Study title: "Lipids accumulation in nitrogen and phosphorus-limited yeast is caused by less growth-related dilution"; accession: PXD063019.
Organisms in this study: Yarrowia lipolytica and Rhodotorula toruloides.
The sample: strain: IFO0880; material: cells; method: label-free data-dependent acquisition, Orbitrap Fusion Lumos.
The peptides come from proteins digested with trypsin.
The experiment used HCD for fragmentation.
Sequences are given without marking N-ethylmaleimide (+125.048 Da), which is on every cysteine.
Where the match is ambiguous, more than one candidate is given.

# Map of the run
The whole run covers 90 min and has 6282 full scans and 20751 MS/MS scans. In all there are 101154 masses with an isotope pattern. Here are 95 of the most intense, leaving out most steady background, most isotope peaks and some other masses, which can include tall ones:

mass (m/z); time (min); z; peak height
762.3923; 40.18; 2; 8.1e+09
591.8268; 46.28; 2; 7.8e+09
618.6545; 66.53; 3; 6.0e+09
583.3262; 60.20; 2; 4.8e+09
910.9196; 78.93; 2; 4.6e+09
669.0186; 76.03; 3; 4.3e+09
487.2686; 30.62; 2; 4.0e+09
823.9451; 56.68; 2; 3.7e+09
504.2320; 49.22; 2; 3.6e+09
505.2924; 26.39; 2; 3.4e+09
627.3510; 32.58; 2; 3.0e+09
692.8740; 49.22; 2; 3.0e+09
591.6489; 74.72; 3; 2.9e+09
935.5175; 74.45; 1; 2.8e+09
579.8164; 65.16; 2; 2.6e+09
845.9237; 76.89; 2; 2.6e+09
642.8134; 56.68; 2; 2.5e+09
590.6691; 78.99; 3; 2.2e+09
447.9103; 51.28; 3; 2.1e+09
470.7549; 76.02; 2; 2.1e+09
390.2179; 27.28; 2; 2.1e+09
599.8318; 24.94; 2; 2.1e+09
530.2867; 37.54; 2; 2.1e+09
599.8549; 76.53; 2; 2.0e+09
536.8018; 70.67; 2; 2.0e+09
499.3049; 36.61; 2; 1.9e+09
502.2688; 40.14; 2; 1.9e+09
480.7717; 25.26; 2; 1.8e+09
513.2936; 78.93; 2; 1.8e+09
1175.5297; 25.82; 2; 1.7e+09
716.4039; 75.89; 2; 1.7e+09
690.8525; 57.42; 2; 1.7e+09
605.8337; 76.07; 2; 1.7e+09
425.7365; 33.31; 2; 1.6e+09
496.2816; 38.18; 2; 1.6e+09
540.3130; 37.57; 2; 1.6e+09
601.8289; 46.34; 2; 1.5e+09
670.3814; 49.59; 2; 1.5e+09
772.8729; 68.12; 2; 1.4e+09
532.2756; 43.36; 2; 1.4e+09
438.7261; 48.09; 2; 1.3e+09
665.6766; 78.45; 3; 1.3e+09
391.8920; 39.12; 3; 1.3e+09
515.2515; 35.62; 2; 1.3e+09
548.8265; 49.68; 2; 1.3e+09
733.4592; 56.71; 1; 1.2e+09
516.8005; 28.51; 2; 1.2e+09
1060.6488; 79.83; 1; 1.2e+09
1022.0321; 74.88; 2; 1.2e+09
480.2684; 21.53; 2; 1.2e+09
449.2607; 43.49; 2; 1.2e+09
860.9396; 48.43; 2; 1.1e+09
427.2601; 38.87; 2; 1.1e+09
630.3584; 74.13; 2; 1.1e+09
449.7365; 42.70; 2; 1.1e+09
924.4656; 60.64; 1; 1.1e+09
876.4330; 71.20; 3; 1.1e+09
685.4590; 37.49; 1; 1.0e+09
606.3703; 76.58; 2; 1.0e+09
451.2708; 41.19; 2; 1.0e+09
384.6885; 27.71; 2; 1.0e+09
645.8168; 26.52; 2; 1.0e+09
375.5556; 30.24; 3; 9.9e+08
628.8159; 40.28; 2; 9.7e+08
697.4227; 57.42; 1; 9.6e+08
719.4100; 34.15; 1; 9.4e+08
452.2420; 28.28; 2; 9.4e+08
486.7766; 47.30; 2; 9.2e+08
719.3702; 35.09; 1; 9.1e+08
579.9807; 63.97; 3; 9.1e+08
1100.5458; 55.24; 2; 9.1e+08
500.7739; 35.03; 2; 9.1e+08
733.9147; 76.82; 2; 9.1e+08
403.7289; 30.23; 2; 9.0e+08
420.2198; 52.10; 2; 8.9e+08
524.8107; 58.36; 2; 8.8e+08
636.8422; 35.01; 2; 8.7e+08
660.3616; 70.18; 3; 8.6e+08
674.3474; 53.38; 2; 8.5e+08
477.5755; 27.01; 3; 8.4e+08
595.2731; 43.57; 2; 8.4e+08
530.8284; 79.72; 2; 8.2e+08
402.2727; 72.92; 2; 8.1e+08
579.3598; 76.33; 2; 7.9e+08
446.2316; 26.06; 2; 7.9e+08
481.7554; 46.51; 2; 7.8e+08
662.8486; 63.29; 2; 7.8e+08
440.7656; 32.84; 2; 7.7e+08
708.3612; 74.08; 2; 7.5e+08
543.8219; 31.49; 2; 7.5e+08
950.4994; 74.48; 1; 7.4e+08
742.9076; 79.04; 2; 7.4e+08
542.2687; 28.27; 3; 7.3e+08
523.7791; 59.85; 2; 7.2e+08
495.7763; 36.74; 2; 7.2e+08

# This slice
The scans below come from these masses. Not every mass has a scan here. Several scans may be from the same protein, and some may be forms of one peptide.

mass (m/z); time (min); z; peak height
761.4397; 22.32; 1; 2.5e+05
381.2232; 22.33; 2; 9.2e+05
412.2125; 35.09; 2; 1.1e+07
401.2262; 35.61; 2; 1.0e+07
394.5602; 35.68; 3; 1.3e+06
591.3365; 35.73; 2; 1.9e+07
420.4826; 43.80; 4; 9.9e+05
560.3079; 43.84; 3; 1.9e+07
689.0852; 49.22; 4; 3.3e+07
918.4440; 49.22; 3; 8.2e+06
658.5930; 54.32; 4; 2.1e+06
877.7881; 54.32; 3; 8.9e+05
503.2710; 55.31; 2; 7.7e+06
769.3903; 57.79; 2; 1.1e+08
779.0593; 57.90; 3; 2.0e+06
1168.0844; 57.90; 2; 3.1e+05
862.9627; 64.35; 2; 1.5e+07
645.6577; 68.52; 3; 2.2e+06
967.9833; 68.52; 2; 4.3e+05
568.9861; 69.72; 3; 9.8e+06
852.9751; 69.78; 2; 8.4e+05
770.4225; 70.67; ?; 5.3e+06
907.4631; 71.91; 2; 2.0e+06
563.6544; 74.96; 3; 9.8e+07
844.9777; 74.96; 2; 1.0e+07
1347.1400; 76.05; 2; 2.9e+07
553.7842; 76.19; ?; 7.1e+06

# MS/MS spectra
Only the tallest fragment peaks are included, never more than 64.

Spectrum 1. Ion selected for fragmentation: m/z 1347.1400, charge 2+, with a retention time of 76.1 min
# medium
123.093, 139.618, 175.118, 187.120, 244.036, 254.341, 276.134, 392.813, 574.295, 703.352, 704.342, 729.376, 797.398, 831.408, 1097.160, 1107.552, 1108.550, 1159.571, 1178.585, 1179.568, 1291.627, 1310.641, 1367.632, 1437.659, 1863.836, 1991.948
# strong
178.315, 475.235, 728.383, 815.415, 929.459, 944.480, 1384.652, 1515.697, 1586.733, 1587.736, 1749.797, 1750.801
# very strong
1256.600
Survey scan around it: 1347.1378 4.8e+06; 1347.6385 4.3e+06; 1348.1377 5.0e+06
Call: FGAAQVEQLYAMQPTENSPGVWNR 99%
Source protein: Multifunctional fusion protein (FGENESH: predicted gene_1.180, A0A0K3C438)
Peak assignments: 175.118 y1; 728.383 y6; 815.415 y7; 929.459 y8; 1256.600 y11; 1384.652 y12; 1515.697 y13; 1586.733 y14; 1749.797 y15; 276.134 b3; 475.235 b5; 574.295 b6; 703.352 b7; 831.408 b8; 944.480 b9; 1107.552 b10; 1178.585 b11; 1437.659 b13; 797.398 y7-H2O; 1367.632 y12-NH3; 1291.627 b12-H2O; 1587.736 y14 isotope; 1750.801 y15 isotope

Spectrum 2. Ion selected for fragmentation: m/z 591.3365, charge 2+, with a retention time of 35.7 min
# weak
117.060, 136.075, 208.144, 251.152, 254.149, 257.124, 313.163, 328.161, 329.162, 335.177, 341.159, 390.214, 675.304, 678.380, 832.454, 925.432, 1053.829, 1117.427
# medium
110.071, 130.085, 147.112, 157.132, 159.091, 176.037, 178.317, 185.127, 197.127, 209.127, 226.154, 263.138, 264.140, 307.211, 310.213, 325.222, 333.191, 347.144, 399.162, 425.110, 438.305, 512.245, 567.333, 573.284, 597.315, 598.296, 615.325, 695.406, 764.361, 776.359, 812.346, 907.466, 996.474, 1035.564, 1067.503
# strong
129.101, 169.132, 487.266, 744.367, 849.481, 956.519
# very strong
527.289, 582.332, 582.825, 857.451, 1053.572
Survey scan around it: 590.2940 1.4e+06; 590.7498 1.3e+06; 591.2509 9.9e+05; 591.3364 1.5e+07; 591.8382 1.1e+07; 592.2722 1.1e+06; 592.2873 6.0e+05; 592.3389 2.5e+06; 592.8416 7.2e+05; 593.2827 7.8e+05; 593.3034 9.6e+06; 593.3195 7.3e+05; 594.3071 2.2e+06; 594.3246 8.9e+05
Call: KPVIEQPGWK 99%
Source protein: Cryptochrome DASH (FGENESH: predicted gene_2.527, A0A0K3CA16)
Peak assignments: 147.112 y1; 333.191 y2; 390.214 y3; 487.266 y4; 615.325 y5; 744.367 y6; 857.451 y7; 956.519 y8; 1053.572 y9; 527.289 y9 2+; 226.154 b2; 325.222 b3; 438.305 b4; 695.406 b6; 849.481 b8; 1035.564 b9; 129.101 y1-H2O; 130.085 y1-NH3; 598.296 y5-NH3; 208.144 b2-H2O; 209.127 b2-NH3; 307.211 b3-H2O; 678.380 b6-NH3; 832.454 b8-NH3; 582.332 precursor-H2O 2+; 582.825 precursor-NH3 2+; 169.132 internal-PV-CO; 197.127 internal-PV; 310.213 internal-PVI; 341.159 internal-PGW; 159.091 imm. W

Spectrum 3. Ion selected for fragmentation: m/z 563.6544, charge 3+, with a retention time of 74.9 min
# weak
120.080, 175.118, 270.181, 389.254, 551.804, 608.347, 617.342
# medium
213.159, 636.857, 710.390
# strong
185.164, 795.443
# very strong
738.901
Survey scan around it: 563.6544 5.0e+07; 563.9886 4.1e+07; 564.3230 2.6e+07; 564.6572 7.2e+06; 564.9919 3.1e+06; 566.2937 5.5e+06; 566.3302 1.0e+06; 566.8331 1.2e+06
Call: VLGFGLSLERPTMIR 99%
Source protein: phenylalanine--tRNA ligase (FGENESH: predicted gene_2.491, A0A0K3CE56)
Peak assignments: 175.118 y1; 617.342 y5; 551.804 y9 2+; 608.347 y10 2+; 636.857 y11 2+; 710.390 y12 2+; 738.901 y13 2+; 795.443 y14 2+; 213.159 b2; 270.181 b3; 185.164 a2; 120.080 imm. F

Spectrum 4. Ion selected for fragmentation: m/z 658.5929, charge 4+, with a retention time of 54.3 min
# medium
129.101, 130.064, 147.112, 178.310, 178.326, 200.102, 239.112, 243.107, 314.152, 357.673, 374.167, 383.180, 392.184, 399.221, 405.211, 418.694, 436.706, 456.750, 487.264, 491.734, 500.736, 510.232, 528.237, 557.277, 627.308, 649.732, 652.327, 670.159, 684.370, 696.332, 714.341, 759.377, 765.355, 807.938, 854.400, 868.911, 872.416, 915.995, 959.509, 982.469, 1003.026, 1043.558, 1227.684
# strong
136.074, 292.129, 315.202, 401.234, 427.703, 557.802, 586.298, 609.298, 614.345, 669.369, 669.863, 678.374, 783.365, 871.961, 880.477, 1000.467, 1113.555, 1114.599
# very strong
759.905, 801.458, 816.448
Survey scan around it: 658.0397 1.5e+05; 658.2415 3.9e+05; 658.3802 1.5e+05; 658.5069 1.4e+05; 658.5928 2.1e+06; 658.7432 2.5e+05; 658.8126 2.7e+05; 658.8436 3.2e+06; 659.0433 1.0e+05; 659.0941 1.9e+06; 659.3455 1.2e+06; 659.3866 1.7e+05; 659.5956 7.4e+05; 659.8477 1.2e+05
Call: THTTSVSSAQLYQLANQPGGFKPAK 99%
Source protein: phenylalanine--tRNA ligase (FGENESH: predicted gene_2.491, A0A0K3CE56)
Peak assignments: 147.112 y1; 315.202 y3; 801.458 y8; 401.234 y8 2+; 1043.558 y10; 1114.599 y11; 557.802 y11 2+; 1227.684 y12; 614.345 y12 2+; 678.374 y13 2+; 759.905 y14 2+; 816.448 y15 2+; 880.477 y16 2+; 915.995 y17 2+; 959.509 y18 2+; 1003.026 y19 2+; 239.112 b2; 528.237 b5; 627.308 b6; 714.341 b7; 357.673 b7 2+; 872.416 b9; 436.706 b9 2+; 1000.467 b10; 500.736 b10 2+; 1113.555 b11; 557.277 b11 2+; 759.377 b14 2+; 129.101 y1-H2O; 456.750 y9-NH3 2+; 669.863 y13-NH3 2+; 807.938 y15-NH3 2+; 871.961 y16-NH3 2+; 510.232 b5-H2O; 609.298 b6-H2O; 696.332 b7-H2O; 783.365 b8-H2O; 392.184 b8-H2O 2+; 854.400 b9-H2O; 427.703 b9-H2O 2+; 491.734 b10-H2O 2+; 200.102 internal-AQ; 243.107 internal-NQ; 292.129 internal-YQ; 374.167 internal-SSAQ; 405.211 internal-QLY; 487.264 internal-PGGFK; 136.074 imm. Y

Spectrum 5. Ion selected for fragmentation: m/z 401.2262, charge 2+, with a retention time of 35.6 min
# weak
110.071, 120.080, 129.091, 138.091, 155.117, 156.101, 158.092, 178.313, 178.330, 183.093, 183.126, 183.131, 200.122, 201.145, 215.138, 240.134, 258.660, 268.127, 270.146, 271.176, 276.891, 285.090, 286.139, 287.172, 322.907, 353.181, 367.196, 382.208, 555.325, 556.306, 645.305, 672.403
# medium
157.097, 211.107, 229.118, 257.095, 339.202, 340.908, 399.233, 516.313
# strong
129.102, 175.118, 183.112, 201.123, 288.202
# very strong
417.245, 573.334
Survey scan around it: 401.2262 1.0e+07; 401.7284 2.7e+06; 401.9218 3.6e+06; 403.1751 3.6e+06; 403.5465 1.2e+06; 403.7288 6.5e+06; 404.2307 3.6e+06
Call: EVGVELR 99%
Source protein: Cryptochrome DASH (FGENESH: predicted gene_2.527, A0A0K3CA16)
Peak assignments: 175.118 y1; 288.202 y2; 417.245 y3; 516.313 y4; 258.660 y4 2+; 573.334 y5; 287.172 y5 2+; 672.403 y6; 229.118 b2; 286.139 b3; 158.092 y1-NH3; 271.176 y2-NH3; 399.233 y3-H2O; 555.325 y5-H2O; 556.306 y5-NH3; 211.107 b2-H2O; 268.127 b3-H2O; 367.196 b4-H2O; 201.123 a2; 129.102 internal-VG-CO; 157.097 internal-VG

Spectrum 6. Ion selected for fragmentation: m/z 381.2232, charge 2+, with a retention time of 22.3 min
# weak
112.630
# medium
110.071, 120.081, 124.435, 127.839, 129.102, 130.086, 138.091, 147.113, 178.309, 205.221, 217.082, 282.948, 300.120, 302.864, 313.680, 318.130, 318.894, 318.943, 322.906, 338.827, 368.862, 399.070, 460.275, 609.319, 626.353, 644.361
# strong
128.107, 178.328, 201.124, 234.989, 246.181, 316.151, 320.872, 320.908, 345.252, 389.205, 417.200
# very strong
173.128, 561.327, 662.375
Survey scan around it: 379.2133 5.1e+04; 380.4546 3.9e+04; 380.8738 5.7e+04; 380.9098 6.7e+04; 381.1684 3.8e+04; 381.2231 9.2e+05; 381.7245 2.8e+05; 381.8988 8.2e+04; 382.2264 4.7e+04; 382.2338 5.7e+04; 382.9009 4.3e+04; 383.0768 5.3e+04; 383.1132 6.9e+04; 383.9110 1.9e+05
Call: VTTDVVK 95%
Source protein: Cryptochrome DASH (FGENESH: predicted gene_2.527, A0A0K3CA16)
Peak assignments: 147.113 y1; 246.181 y2; 345.252 y3; 460.275 y4; 561.327 y5; 662.375 y6; 201.124 b2; 417.200 b4; 129.102 y1-H2O; 130.086 y1-NH3; 644.361 y6-H2O; 173.128 a2; 389.205 a4; 217.082 internal-TD; 300.120 internal-TTD-H2O; 316.151 internal-TDV; 318.130 internal-TTD

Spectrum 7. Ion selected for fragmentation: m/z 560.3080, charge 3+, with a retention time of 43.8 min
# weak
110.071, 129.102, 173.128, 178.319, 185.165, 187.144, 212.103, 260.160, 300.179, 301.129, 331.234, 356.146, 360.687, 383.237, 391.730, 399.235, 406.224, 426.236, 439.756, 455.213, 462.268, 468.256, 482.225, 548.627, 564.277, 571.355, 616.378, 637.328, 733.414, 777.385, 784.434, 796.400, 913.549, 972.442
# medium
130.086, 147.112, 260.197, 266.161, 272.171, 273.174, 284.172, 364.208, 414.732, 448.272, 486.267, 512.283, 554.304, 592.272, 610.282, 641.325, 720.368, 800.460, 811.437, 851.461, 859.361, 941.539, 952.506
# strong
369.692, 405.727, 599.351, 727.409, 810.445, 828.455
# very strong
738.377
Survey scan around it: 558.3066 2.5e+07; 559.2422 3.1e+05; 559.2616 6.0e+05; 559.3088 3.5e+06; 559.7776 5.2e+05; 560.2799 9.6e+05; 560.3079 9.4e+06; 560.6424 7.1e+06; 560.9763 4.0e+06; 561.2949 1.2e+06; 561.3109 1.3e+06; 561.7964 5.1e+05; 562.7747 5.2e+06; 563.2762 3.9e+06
Call: RLESLQTLPEEVHK 99%
Source protein: Oxidoreductase (AAT19DRAFT_15575, A0A2T0A7L4)
Peak assignments: 147.112 y1; 284.172 y2; 383.237 y3; 512.283 y4; 641.325 y5; 738.377 y6; 369.692 y6 2+; 851.461 y7; 426.236 y7 2+; 952.506 y8; 399.235 b3; 486.267 b4; 599.351 b5; 300.179 b5 2+; 727.409 b6; 364.208 b6 2+; 828.455 b7; 414.732 b7 2+; 941.539 b8; 129.102 y1-H2O; 130.086 y1-NH3; 266.161 y2-H2O; 720.368 y6-H2O; 360.687 y6-H2O 2+; 468.256 b4-H2O; 810.445 b7-H2O; 811.437 b7-NH3; 405.727 b7-H2O 2+; 462.268 b8-H2O 2+; 571.355 a5; 800.460 a7; 913.549 a8; 554.304 precursor-H2O 3+; 356.146 internal-PEE; 455.213 internal-PEEV; 592.272 internal-PEEVH; 110.071 imm. H

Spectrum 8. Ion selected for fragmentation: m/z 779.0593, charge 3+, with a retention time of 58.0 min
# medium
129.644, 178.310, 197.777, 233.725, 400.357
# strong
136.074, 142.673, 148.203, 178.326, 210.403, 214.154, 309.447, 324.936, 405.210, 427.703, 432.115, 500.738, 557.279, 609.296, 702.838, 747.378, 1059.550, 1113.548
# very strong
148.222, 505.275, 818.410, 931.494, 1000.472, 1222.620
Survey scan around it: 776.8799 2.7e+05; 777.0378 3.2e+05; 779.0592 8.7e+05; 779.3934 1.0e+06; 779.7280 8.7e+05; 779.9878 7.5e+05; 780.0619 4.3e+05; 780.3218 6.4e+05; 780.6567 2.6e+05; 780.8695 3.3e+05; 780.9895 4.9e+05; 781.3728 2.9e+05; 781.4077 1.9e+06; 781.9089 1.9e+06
Against scan 4, the neutral mass is about 296.19 Da lighter. The peaks in common include that scan's b10, b10 2+, b11 and b11 2+. Shifted by that mass: that scan's y8 to 505.275 (y5 here), y10 to 747.378 (y7 here), y11 to 818.410 (y8 here), y12 to 931.494 (y9 here).
Call: THTTSVSSAQLYQLANQPGGFK 90%
Source protein: phenylalanine--tRNA ligase (FGENESH: predicted gene_2.491, A0A0K3CE56)
Peak assignments: 505.275 y5; 747.378 y7; 818.410 y8; 931.494 y9; 1059.550 y10; 1222.620 y11; 1000.472 b10; 500.738 b10 2+; 1113.548 b11; 557.279 b11 2+; 702.838 b13 2+; 609.296 b6-H2O; 427.703 b9-H2O 2+; 405.210 internal-QLY; 136.074 imm. Y

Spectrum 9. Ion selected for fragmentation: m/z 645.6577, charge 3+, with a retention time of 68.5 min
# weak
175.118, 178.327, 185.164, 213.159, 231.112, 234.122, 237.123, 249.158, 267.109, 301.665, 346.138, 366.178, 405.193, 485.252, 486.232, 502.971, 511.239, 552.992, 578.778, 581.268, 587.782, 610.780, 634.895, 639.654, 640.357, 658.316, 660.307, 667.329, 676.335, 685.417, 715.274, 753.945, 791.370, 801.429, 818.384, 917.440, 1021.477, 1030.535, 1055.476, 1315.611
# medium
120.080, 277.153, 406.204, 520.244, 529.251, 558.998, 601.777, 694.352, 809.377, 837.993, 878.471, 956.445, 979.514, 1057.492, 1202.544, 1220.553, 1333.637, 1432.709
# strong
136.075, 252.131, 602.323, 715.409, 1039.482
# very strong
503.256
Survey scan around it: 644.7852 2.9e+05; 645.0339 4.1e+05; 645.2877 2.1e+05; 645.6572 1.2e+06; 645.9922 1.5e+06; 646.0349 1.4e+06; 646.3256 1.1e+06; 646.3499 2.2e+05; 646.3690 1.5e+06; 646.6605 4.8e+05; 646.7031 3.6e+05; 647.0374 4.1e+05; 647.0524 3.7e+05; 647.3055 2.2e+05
Call: EHVSQIDFTYLVPSGSR 99%
Source protein: alpha-1,2-Mannosidase (AAT19DRAFT_16499, A0A2T0A3K6)
Peak assignments: 175.118 y1; 406.204 y4; 503.256 y5; 252.131 y5 2+; 602.323 y6; 301.665 y6 2+; 715.409 y7; 878.471 y8; 979.514 y9; 267.109 b2; 366.178 b3; 581.268 b5; 694.352 b6; 809.377 b7; 405.193 b7 2+; 956.445 b8; 1057.492 b9; 529.251 b9 2+; 1220.553 b10; 610.780 b10 2+; 1333.637 b11; 667.329 b11 2+; 1432.709 b12; 485.252 y5-H2O; 486.232 y5-NH3; 676.335 b6-H2O; 791.370 b7-H2O; 1039.482 b9-H2O; 520.244 b9-H2O 2+; 1202.544 b10-H2O; 601.777 b10-H2O 2+; 658.316 b11-H2O 2+; 639.654 precursor-H2O 3+; 185.164 internal-LV-CO; 213.159 internal-LV; 249.158 internal-YL-CO; 277.153 internal-YL; 120.080 imm. F; 136.075 imm. Y

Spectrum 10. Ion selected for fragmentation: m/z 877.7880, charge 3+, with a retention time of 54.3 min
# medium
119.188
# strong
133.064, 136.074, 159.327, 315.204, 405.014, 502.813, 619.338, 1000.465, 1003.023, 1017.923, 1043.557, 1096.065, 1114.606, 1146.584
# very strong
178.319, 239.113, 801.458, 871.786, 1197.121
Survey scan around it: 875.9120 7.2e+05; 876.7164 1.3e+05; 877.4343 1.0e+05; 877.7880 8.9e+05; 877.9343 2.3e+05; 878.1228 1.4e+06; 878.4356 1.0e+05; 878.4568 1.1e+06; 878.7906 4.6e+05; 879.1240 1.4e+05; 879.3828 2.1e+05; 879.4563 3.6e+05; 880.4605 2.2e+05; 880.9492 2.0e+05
The same neutral mass as scan 4, at another charge and at about the same time. Shared peaks include scan 4's b2, b10, y3, y8, y10 and y19 2+.
Call: THTTSVSSAQLYQLANQPGGFKPAK 90%
Source protein: phenylalanine--tRNA ligase (FGENESH: predicted gene_2.491, A0A0K3CE56)
Peak assignments: 315.204 y3; 801.458 y8; 1043.557 y10; 1003.023 y19 2+; 1096.065 y21 2+; 1197.121 y23 2+; 239.113 b2; 1000.465 b10; 871.786 precursor-H2O 3+; 136.074 imm. Y

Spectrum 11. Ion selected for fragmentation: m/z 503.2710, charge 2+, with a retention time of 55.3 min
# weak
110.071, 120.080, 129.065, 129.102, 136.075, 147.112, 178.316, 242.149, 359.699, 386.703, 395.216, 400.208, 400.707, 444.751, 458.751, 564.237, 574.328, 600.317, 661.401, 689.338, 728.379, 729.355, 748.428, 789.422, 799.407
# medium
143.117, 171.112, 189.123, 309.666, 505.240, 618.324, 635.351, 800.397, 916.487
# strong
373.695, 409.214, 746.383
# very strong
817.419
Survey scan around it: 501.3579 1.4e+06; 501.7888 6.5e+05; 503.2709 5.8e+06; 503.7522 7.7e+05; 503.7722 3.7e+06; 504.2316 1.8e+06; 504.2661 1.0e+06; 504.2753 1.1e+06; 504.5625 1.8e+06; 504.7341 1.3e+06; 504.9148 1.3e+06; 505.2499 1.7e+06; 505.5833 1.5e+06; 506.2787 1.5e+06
Call: KGDGFLQAVA 99%
Source protein: phenylalanine--tRNA ligase (FGENESH: predicted gene_2.491, A0A0K3CE56)
Peak assignments: 189.123 y2; 505.240 b5; 618.324 b6; 309.666 b6 2+; 746.383 b7; 373.695 b7 2+; 817.419 b8; 409.214 b8 2+; 916.487 b9; 458.751 b9 2+; 171.112 y2-H2O; 242.149 y3-H2O; 600.317 b6-H2O; 729.355 b7-NH3; 799.407 b8-H2O; 800.397 b8-NH3; 400.208 b8-H2O 2+; 789.422 a8; 120.080 imm. F

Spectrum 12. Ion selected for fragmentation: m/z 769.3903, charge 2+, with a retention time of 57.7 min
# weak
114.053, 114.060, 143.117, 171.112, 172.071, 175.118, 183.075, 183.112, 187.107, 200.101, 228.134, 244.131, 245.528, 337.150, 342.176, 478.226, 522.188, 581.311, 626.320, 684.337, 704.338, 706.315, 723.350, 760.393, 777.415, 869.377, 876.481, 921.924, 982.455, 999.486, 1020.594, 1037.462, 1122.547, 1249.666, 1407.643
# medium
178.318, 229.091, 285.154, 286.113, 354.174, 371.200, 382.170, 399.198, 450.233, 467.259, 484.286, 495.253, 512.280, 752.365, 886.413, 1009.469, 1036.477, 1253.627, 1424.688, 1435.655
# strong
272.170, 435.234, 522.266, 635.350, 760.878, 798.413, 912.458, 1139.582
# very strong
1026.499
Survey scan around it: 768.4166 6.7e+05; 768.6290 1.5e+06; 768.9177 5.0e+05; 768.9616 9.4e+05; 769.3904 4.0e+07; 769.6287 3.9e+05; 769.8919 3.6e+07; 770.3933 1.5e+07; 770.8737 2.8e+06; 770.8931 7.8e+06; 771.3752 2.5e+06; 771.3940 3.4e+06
Call: IGNNINNYLSYPR 99%
Source protein: Multifunctional fusion protein (FGENESH: predicted gene_1.180, A0A0K3C438)
Peak assignments: 175.118 y1; 272.170 y2; 435.234 y3; 522.266 y4; 635.350 y5; 798.413 y6; 912.458 y7; 1026.499 y8; 1139.582 y9; 1253.627 y10; 684.337 y11 2+; 1424.688 y12; 171.112 b2; 285.154 b3; 399.198 b4; 512.280 b5; 626.320 b6; 1009.469 y8-NH3; 1122.547 y9-NH3; 704.338 y12-NH3 2+; 382.170 b4-NH3; 495.253 b5-NH3; 999.486 b9-NH3; 143.117 a2; 371.200 a4; 484.286 a5; 760.878 precursor-NH3 2+; 172.071 internal-GN; 228.134 internal-NI; 229.091 internal-NN; 286.113 internal-GNN; 342.176 internal-NNI; 478.226 internal-NYLS

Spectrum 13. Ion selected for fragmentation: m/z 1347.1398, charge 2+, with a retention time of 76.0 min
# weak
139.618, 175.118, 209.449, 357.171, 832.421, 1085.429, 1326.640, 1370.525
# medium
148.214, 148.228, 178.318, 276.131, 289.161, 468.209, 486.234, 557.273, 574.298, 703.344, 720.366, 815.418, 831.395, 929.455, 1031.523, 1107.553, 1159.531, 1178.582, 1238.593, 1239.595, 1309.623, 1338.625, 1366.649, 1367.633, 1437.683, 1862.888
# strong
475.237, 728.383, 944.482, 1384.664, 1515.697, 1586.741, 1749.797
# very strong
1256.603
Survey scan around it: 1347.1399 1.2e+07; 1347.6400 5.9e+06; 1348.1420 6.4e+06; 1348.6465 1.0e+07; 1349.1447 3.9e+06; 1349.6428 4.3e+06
The same precursor as scan 1 and at about the same time. Shared peaks include that scan's y6, y7, y8, y11, y12, y13, y14 and y15.
Call: FGAAQVEQLYAMQPTENSPGVWNR 99%
Source protein: Multifunctional fusion protein (FGENESH: predicted gene_1.180, A0A0K3C438)
Peak assignments: 175.118 y1; 289.161 y2; 728.383 y6; 815.418 y7; 929.455 y8; 1159.531 y10; 1256.603 y11; 1384.664 y12; 1515.697 y13; 1586.741 y14; 1749.797 y15; 1862.888 y16; 276.131 b3; 475.237 b5; 574.298 b6; 703.344 b7; 831.395 b8; 944.482 b9; 1107.553 b10; 1178.582 b11; 1309.623 b12; 1437.683 b13; 1238.593 y11-H2O; 1366.649 y12-H2O; 1367.633 y12-NH3; 557.273 b6-NH3; 1338.625 precursor-NH3 2+; 1239.595 y11-H2O isotope

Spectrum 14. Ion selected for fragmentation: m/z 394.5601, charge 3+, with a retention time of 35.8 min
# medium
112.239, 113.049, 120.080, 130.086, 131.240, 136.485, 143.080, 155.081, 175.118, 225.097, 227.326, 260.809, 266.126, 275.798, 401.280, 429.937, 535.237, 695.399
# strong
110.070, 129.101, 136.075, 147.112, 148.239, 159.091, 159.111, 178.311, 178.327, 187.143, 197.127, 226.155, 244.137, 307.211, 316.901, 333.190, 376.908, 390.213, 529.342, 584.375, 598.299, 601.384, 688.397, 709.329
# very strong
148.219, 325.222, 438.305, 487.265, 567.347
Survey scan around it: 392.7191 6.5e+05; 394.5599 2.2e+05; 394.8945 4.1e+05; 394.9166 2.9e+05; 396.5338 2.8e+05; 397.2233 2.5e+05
Same neutral mass as scan 2, in a different charge state and at about the same time. The peaks in common include that scan's b2, b3, b4, b6, y1, y2, y3 and y4.
Call: KPVIEQPGWK 99%
Source protein: Cryptochrome DASH (FGENESH: predicted gene_2.527, A0A0K3CA16)
Peak assignments: 147.112 y1; 333.190 y2; 390.213 y3; 487.265 y4; 244.137 y4 2+; 226.155 b2; 325.222 b3; 438.305 b4; 567.347 b5; 695.399 b6; 129.101 y1-H2O; 130.086 y1-NH3; 598.299 y5-NH3; 307.211 b3-H2O; 155.081 internal-PG; 197.127 internal-PV; 159.091 imm. W

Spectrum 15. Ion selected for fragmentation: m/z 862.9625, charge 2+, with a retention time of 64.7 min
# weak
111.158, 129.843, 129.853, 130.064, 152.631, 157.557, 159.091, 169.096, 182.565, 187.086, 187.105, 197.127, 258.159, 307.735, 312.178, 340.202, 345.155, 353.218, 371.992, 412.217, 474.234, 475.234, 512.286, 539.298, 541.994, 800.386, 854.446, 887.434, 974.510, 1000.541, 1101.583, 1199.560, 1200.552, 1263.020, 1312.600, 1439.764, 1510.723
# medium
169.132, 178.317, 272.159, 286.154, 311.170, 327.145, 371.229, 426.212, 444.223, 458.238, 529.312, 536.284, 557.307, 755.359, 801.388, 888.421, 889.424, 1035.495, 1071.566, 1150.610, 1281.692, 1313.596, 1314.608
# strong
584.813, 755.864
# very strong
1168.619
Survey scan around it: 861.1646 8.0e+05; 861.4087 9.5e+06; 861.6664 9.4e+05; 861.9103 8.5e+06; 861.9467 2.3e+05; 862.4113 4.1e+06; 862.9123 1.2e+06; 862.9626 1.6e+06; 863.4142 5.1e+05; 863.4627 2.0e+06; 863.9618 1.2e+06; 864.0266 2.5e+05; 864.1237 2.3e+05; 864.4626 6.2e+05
Call: VWSALPPPASETGLTAK 90%
Source protein: phenylalanine--tRNA ligase (FGENESH: predicted gene_2.491, A0A0K3CE56)
Peak assignments: 974.510 y10; 1071.566 y11; 536.284 y11 2+; 1168.619 y12; 584.813 y12 2+; 1281.692 y13; 1439.764 y15; 286.154 b2; 444.223 b4; 557.307 b5; 1150.610 y12-H2O; 426.212 b4-H2O; 539.298 b5-H2O; 258.159 a2; 529.312 a5; 854.446 precursor-NH3 2+; 169.096 internal-PA; 272.159 internal-SAL; 327.145 internal-WSA-H2O; 345.155 internal-WSA; 458.238 internal-WSAL; 159.091 imm. W

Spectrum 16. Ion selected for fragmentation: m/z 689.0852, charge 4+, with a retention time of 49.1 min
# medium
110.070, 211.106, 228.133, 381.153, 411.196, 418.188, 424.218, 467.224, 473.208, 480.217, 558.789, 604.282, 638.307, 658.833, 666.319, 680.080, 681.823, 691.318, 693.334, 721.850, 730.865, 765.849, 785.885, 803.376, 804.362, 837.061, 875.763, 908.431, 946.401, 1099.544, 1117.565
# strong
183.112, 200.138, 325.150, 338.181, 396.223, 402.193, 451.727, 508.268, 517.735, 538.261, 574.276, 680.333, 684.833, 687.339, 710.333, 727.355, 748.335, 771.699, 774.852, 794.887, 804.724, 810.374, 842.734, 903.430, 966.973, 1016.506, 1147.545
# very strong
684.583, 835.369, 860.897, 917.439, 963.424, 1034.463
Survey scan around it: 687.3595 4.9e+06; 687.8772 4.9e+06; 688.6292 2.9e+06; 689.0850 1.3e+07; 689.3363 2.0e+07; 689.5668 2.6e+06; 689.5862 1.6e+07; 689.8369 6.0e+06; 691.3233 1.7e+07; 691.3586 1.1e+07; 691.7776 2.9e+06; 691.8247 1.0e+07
Call: QVNVDQHVLTAEGSQIAQSGSHEYR 99%
Source protein: phenylalanine--tRNA ligase (FGENESH: predicted gene_2.491, A0A0K3CE56)
Peak assignments: 338.181 y2; 467.224 y3; 604.282 y4; 691.318 y5; 748.335 y6; 835.369 y7; 418.188 y7 2+; 963.424 y8; 1034.463 y9; 517.735 y9 2+; 1147.545 y10; 574.276 y10 2+; 638.307 y11 2+; 681.823 y12 2+; 710.333 y13 2+; 774.852 y14 2+; 810.374 y15 2+; 860.897 y16 2+; 917.439 y17 2+; 966.973 y18 2+; 771.699 y21 3+; 804.724 y22 3+; 842.734 y23 3+; 875.763 y24 3+; 228.133 b2; 411.196 b7 2+; 946.401 y8-NH3; 473.208 y8-H2O 2+; 765.849 y14-H2O 2+; 908.431 y17-H2O 2+; 211.106 b2-NH3; 325.150 b3-NH3; 424.218 b4-NH3; 538.261 b5-H2O; 666.319 b6-H2O; 803.376 b7-H2O; 804.362 b7-NH3; 402.193 b7-H2O 2+; 903.430 b8-NH3; 451.727 b8-H2O 2+; 1016.506 b9-NH3; 508.268 b9-H2O 2+; 1117.565 b10-NH3; 558.789 b10-H2O 2+; 658.833 b12-H2O 2+; 687.339 b13-H2O 2+; 730.865 b14-H2O 2+; 794.887 b15-H2O 2+; 200.138 a2; 684.583 precursor-H2O 4+; 684.833 precursor-NH3 4+; 381.153 internal-DQH; 480.217 internal-VDQH; 110.070 imm. H

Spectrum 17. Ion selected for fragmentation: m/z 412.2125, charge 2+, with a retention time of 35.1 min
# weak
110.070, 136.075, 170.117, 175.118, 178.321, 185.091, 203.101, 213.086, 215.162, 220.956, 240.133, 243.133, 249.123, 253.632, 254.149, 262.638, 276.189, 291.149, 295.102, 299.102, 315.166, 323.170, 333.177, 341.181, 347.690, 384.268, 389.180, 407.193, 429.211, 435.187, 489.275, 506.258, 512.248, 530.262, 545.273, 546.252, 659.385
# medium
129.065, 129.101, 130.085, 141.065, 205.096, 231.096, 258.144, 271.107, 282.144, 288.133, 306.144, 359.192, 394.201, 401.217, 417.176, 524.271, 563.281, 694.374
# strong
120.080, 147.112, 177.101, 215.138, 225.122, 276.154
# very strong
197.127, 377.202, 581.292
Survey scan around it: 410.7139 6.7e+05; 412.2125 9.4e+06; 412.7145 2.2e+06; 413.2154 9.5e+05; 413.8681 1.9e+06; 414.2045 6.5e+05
Call: ELGFTEK 95%
Source protein: a variant or close relative of phenylalanine--tRNA ligase (FGENESH: predicted gene_2.491, A0A0K3CE56)
Peak assignments: 147.112 y1; 276.154 y2; 377.202 y3; 524.271 y4; 262.638 y4 2+; 581.292 y5; 291.149 y5 2+; 694.374 y6; 347.690 y6 2+; 243.133 b2; 129.101 y1-H2O; 130.085 y1-NH3; 258.144 y2-H2O; 359.192 y3-H2O; 506.258 y4-H2O; 253.632 y4-H2O 2+; 563.281 y5-H2O; 225.122 b2-H2O; 282.144 b3-H2O; 429.211 b4-H2O; 530.262 b5-H2O; 215.138 a2; 177.101 internal-GF-CO; 203.101 internal-TE-CO; 205.096 internal-GF; 213.086 internal-TE-H2O; 231.096 internal-TE; 249.123 internal-FT; 288.133 internal-GFT-H2O; 306.144 internal-GFT; 435.187 internal-GFTE; 120.080 imm. F

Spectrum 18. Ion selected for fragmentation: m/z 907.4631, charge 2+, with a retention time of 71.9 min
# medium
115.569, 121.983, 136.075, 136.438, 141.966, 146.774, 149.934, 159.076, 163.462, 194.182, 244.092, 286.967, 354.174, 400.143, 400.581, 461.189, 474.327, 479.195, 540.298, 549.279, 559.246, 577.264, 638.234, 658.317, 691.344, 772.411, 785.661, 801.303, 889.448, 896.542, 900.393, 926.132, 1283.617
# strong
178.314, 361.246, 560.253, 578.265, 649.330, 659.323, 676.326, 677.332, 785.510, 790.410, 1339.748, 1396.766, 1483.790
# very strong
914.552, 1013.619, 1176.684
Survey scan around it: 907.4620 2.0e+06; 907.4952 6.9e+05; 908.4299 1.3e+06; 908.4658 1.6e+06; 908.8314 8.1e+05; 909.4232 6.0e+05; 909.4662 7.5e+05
Call: GDASSGYYVEPTIILTK 99%
Source protein: Multifunctional fusion protein (FGENESH: predicted gene_1.180, A0A0K3C438)
Peak assignments: 361.246 y3; 474.327 y4; 785.510 y7; 914.552 y8; 1013.619 y9; 1176.684 y10; 1339.748 y11; 1396.766 y12; 1483.790 y13; 244.092 b3; 638.234 b7; 801.303 b8; 896.542 y8-H2O; 400.143 b5-H2O; 159.076 internal-AS; 136.075 imm. Y

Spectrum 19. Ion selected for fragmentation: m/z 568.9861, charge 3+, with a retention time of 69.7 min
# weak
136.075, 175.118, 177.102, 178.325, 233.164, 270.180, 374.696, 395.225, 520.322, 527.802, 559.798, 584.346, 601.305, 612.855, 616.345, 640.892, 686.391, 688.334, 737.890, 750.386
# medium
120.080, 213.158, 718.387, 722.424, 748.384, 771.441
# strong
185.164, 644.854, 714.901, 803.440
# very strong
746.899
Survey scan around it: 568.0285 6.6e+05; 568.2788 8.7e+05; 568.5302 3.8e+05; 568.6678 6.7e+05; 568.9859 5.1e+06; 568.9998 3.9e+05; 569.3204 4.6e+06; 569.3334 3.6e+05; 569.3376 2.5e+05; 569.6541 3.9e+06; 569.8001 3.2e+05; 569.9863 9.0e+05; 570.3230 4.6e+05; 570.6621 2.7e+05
Against scan 3, the neutral mass is about 16.00 Da heavier. Recurring here: that scan's b2, b3 and y1. Shifted by that mass, divided by the ion's charge: scan 3's y9 2+ to 559.798, y10 2+ to 616.345, y11 2+ to 644.854, y12 2+ to 718.387, y13 2+ to 746.899.
Call: VLGFGLSLERPTM[+15.9949]IR 99%
Source protein: phenylalanine--tRNA ligase (FGENESH: predicted gene_2.491, A0A0K3CE56)
Peak assignments: 175.118 y1; 395.225 y6 2+; 559.798 y9 2+; 616.345 y10 2+; 644.854 y11 2+; 718.387 y12 2+; 746.899 y13 2+; 803.440 y14 2+; 213.158 b2; 270.180 b3; 584.346 y10-CH4SO 2+; 612.855 y11-CH4SO 2+; 686.391 y12-CH4SO 2+; 714.901 y13-CH4SO 2+; 737.890 y13-H2O 2+; 771.441 y14-CH4SO 2+; 527.802 b10-H2O 2+; 185.164 a2; 120.080 imm. F

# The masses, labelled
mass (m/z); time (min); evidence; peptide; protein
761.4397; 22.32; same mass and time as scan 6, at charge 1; VTTDVVK; Cryptochrome DASH (A0A0K3CA16)
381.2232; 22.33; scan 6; VTTDVVK; Cryptochrome DASH (A0A0K3CA16)
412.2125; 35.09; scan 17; ELGFTEK; a variant or close relative of phenylalanine--tRNA ligase (A0A0K3CE56)
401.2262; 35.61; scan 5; EVGVELR; Cryptochrome DASH (A0A0K3CA16)
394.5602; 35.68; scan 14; KPVIEQPGWK; Cryptochrome DASH (A0A0K3CA16)
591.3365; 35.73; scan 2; KPVIEQPGWK; Cryptochrome DASH (A0A0K3CA16)
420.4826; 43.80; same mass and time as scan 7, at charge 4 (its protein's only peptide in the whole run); RLESLQTLPEEVHK; Oxidoreductase (A0A2T0A7L4) (rests on one peptide)
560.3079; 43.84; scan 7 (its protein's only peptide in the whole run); RLESLQTLPEEVHK; Oxidoreductase (A0A2T0A7L4) (rests on one peptide)
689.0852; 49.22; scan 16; QVNVDQHVLTAEGSQIAQSGSHEYR; phenylalanine--tRNA ligase (A0A0K3CE56)
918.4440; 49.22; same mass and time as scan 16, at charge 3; QVNVDQHVLTAEGSQIAQSGSHEYR; phenylalanine--tRNA ligase (A0A0K3CE56)
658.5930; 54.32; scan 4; THTTSVSSAQLYQLANQPGGFKPAK; phenylalanine--tRNA ligase (A0A0K3CE56)
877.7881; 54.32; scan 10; THTTSVSSAQLYQLANQPGGFKPAK; phenylalanine--tRNA ligase (A0A0K3CE56)
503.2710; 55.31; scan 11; KGDGFLQAVA; phenylalanine--tRNA ligase (A0A0K3CE56)
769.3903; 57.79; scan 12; IGNNINNYLSYPR; Multifunctional fusion protein (A0A0K3C438)
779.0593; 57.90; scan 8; THTTSVSSAQLYQLANQPGGFK; phenylalanine--tRNA ligase (A0A0K3CE56)
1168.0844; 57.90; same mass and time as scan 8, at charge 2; THTTSVSSAQLYQLANQPGGFK; phenylalanine--tRNA ligase (A0A0K3CE56)
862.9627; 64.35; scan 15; VWSALPPPASETGLTAK; phenylalanine--tRNA ligase (A0A0K3CE56)
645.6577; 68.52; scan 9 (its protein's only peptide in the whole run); EHVSQIDFTYLVPSGSR; alpha-1,2-Mannosidase (A0A2T0A3K6) (rests on one peptide)
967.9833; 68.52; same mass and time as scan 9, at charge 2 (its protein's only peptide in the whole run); EHVSQIDFTYLVPSGSR; alpha-1,2-Mannosidase (A0A2T0A3K6) (rests on one peptide)
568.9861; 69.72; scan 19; VLGFGLSLERPTM[+15.9949]IR; phenylalanine--tRNA ligase (A0A0K3CE56)
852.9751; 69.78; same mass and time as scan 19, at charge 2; VLGFGLSLERPTM[+15.9949]IR; phenylalanine--tRNA ligase (A0A0K3CE56)
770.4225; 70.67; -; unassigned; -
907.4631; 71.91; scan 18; GDASSGYYVEPTIILTK; Multifunctional fusion protein (A0A0K3C438)
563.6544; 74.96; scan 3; VLGFGLSLERPTMIR; phenylalanine--tRNA ligase (A0A0K3CE56)
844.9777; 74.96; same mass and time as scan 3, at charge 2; VLGFGLSLERPTMIR; phenylalanine--tRNA ligase (A0A0K3CE56)
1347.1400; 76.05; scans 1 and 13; FGAAQVEQLYAMQPTENSPGVWNR; Multifunctional fusion protein (A0A0K3C438)
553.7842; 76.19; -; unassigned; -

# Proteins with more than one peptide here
- Scans 1, 12, 13 and 18: 3 peptides of Multifunctional fusion protein (FGENESH: predicted gene_1.180, A0A0K3C438). These scans cover residues 156-179, 287-299 and 411-427 of its 555 residues.
- Scans 2, 5, 6 and 14: 3 peptides of Cryptochrome DASH (FGENESH: predicted gene_2.527, A0A0K3CA16). These scans cover residues 108-114, 167-173 and 559-568 of its 658 residues.
- Scans 3, 4, 8, 10, 11, 15, 16, 17 and 19: 7 peptides of phenylalanine--tRNA ligase (FGENESH: predicted gene_2.491, A0A0K3CE56) or of its close relatives.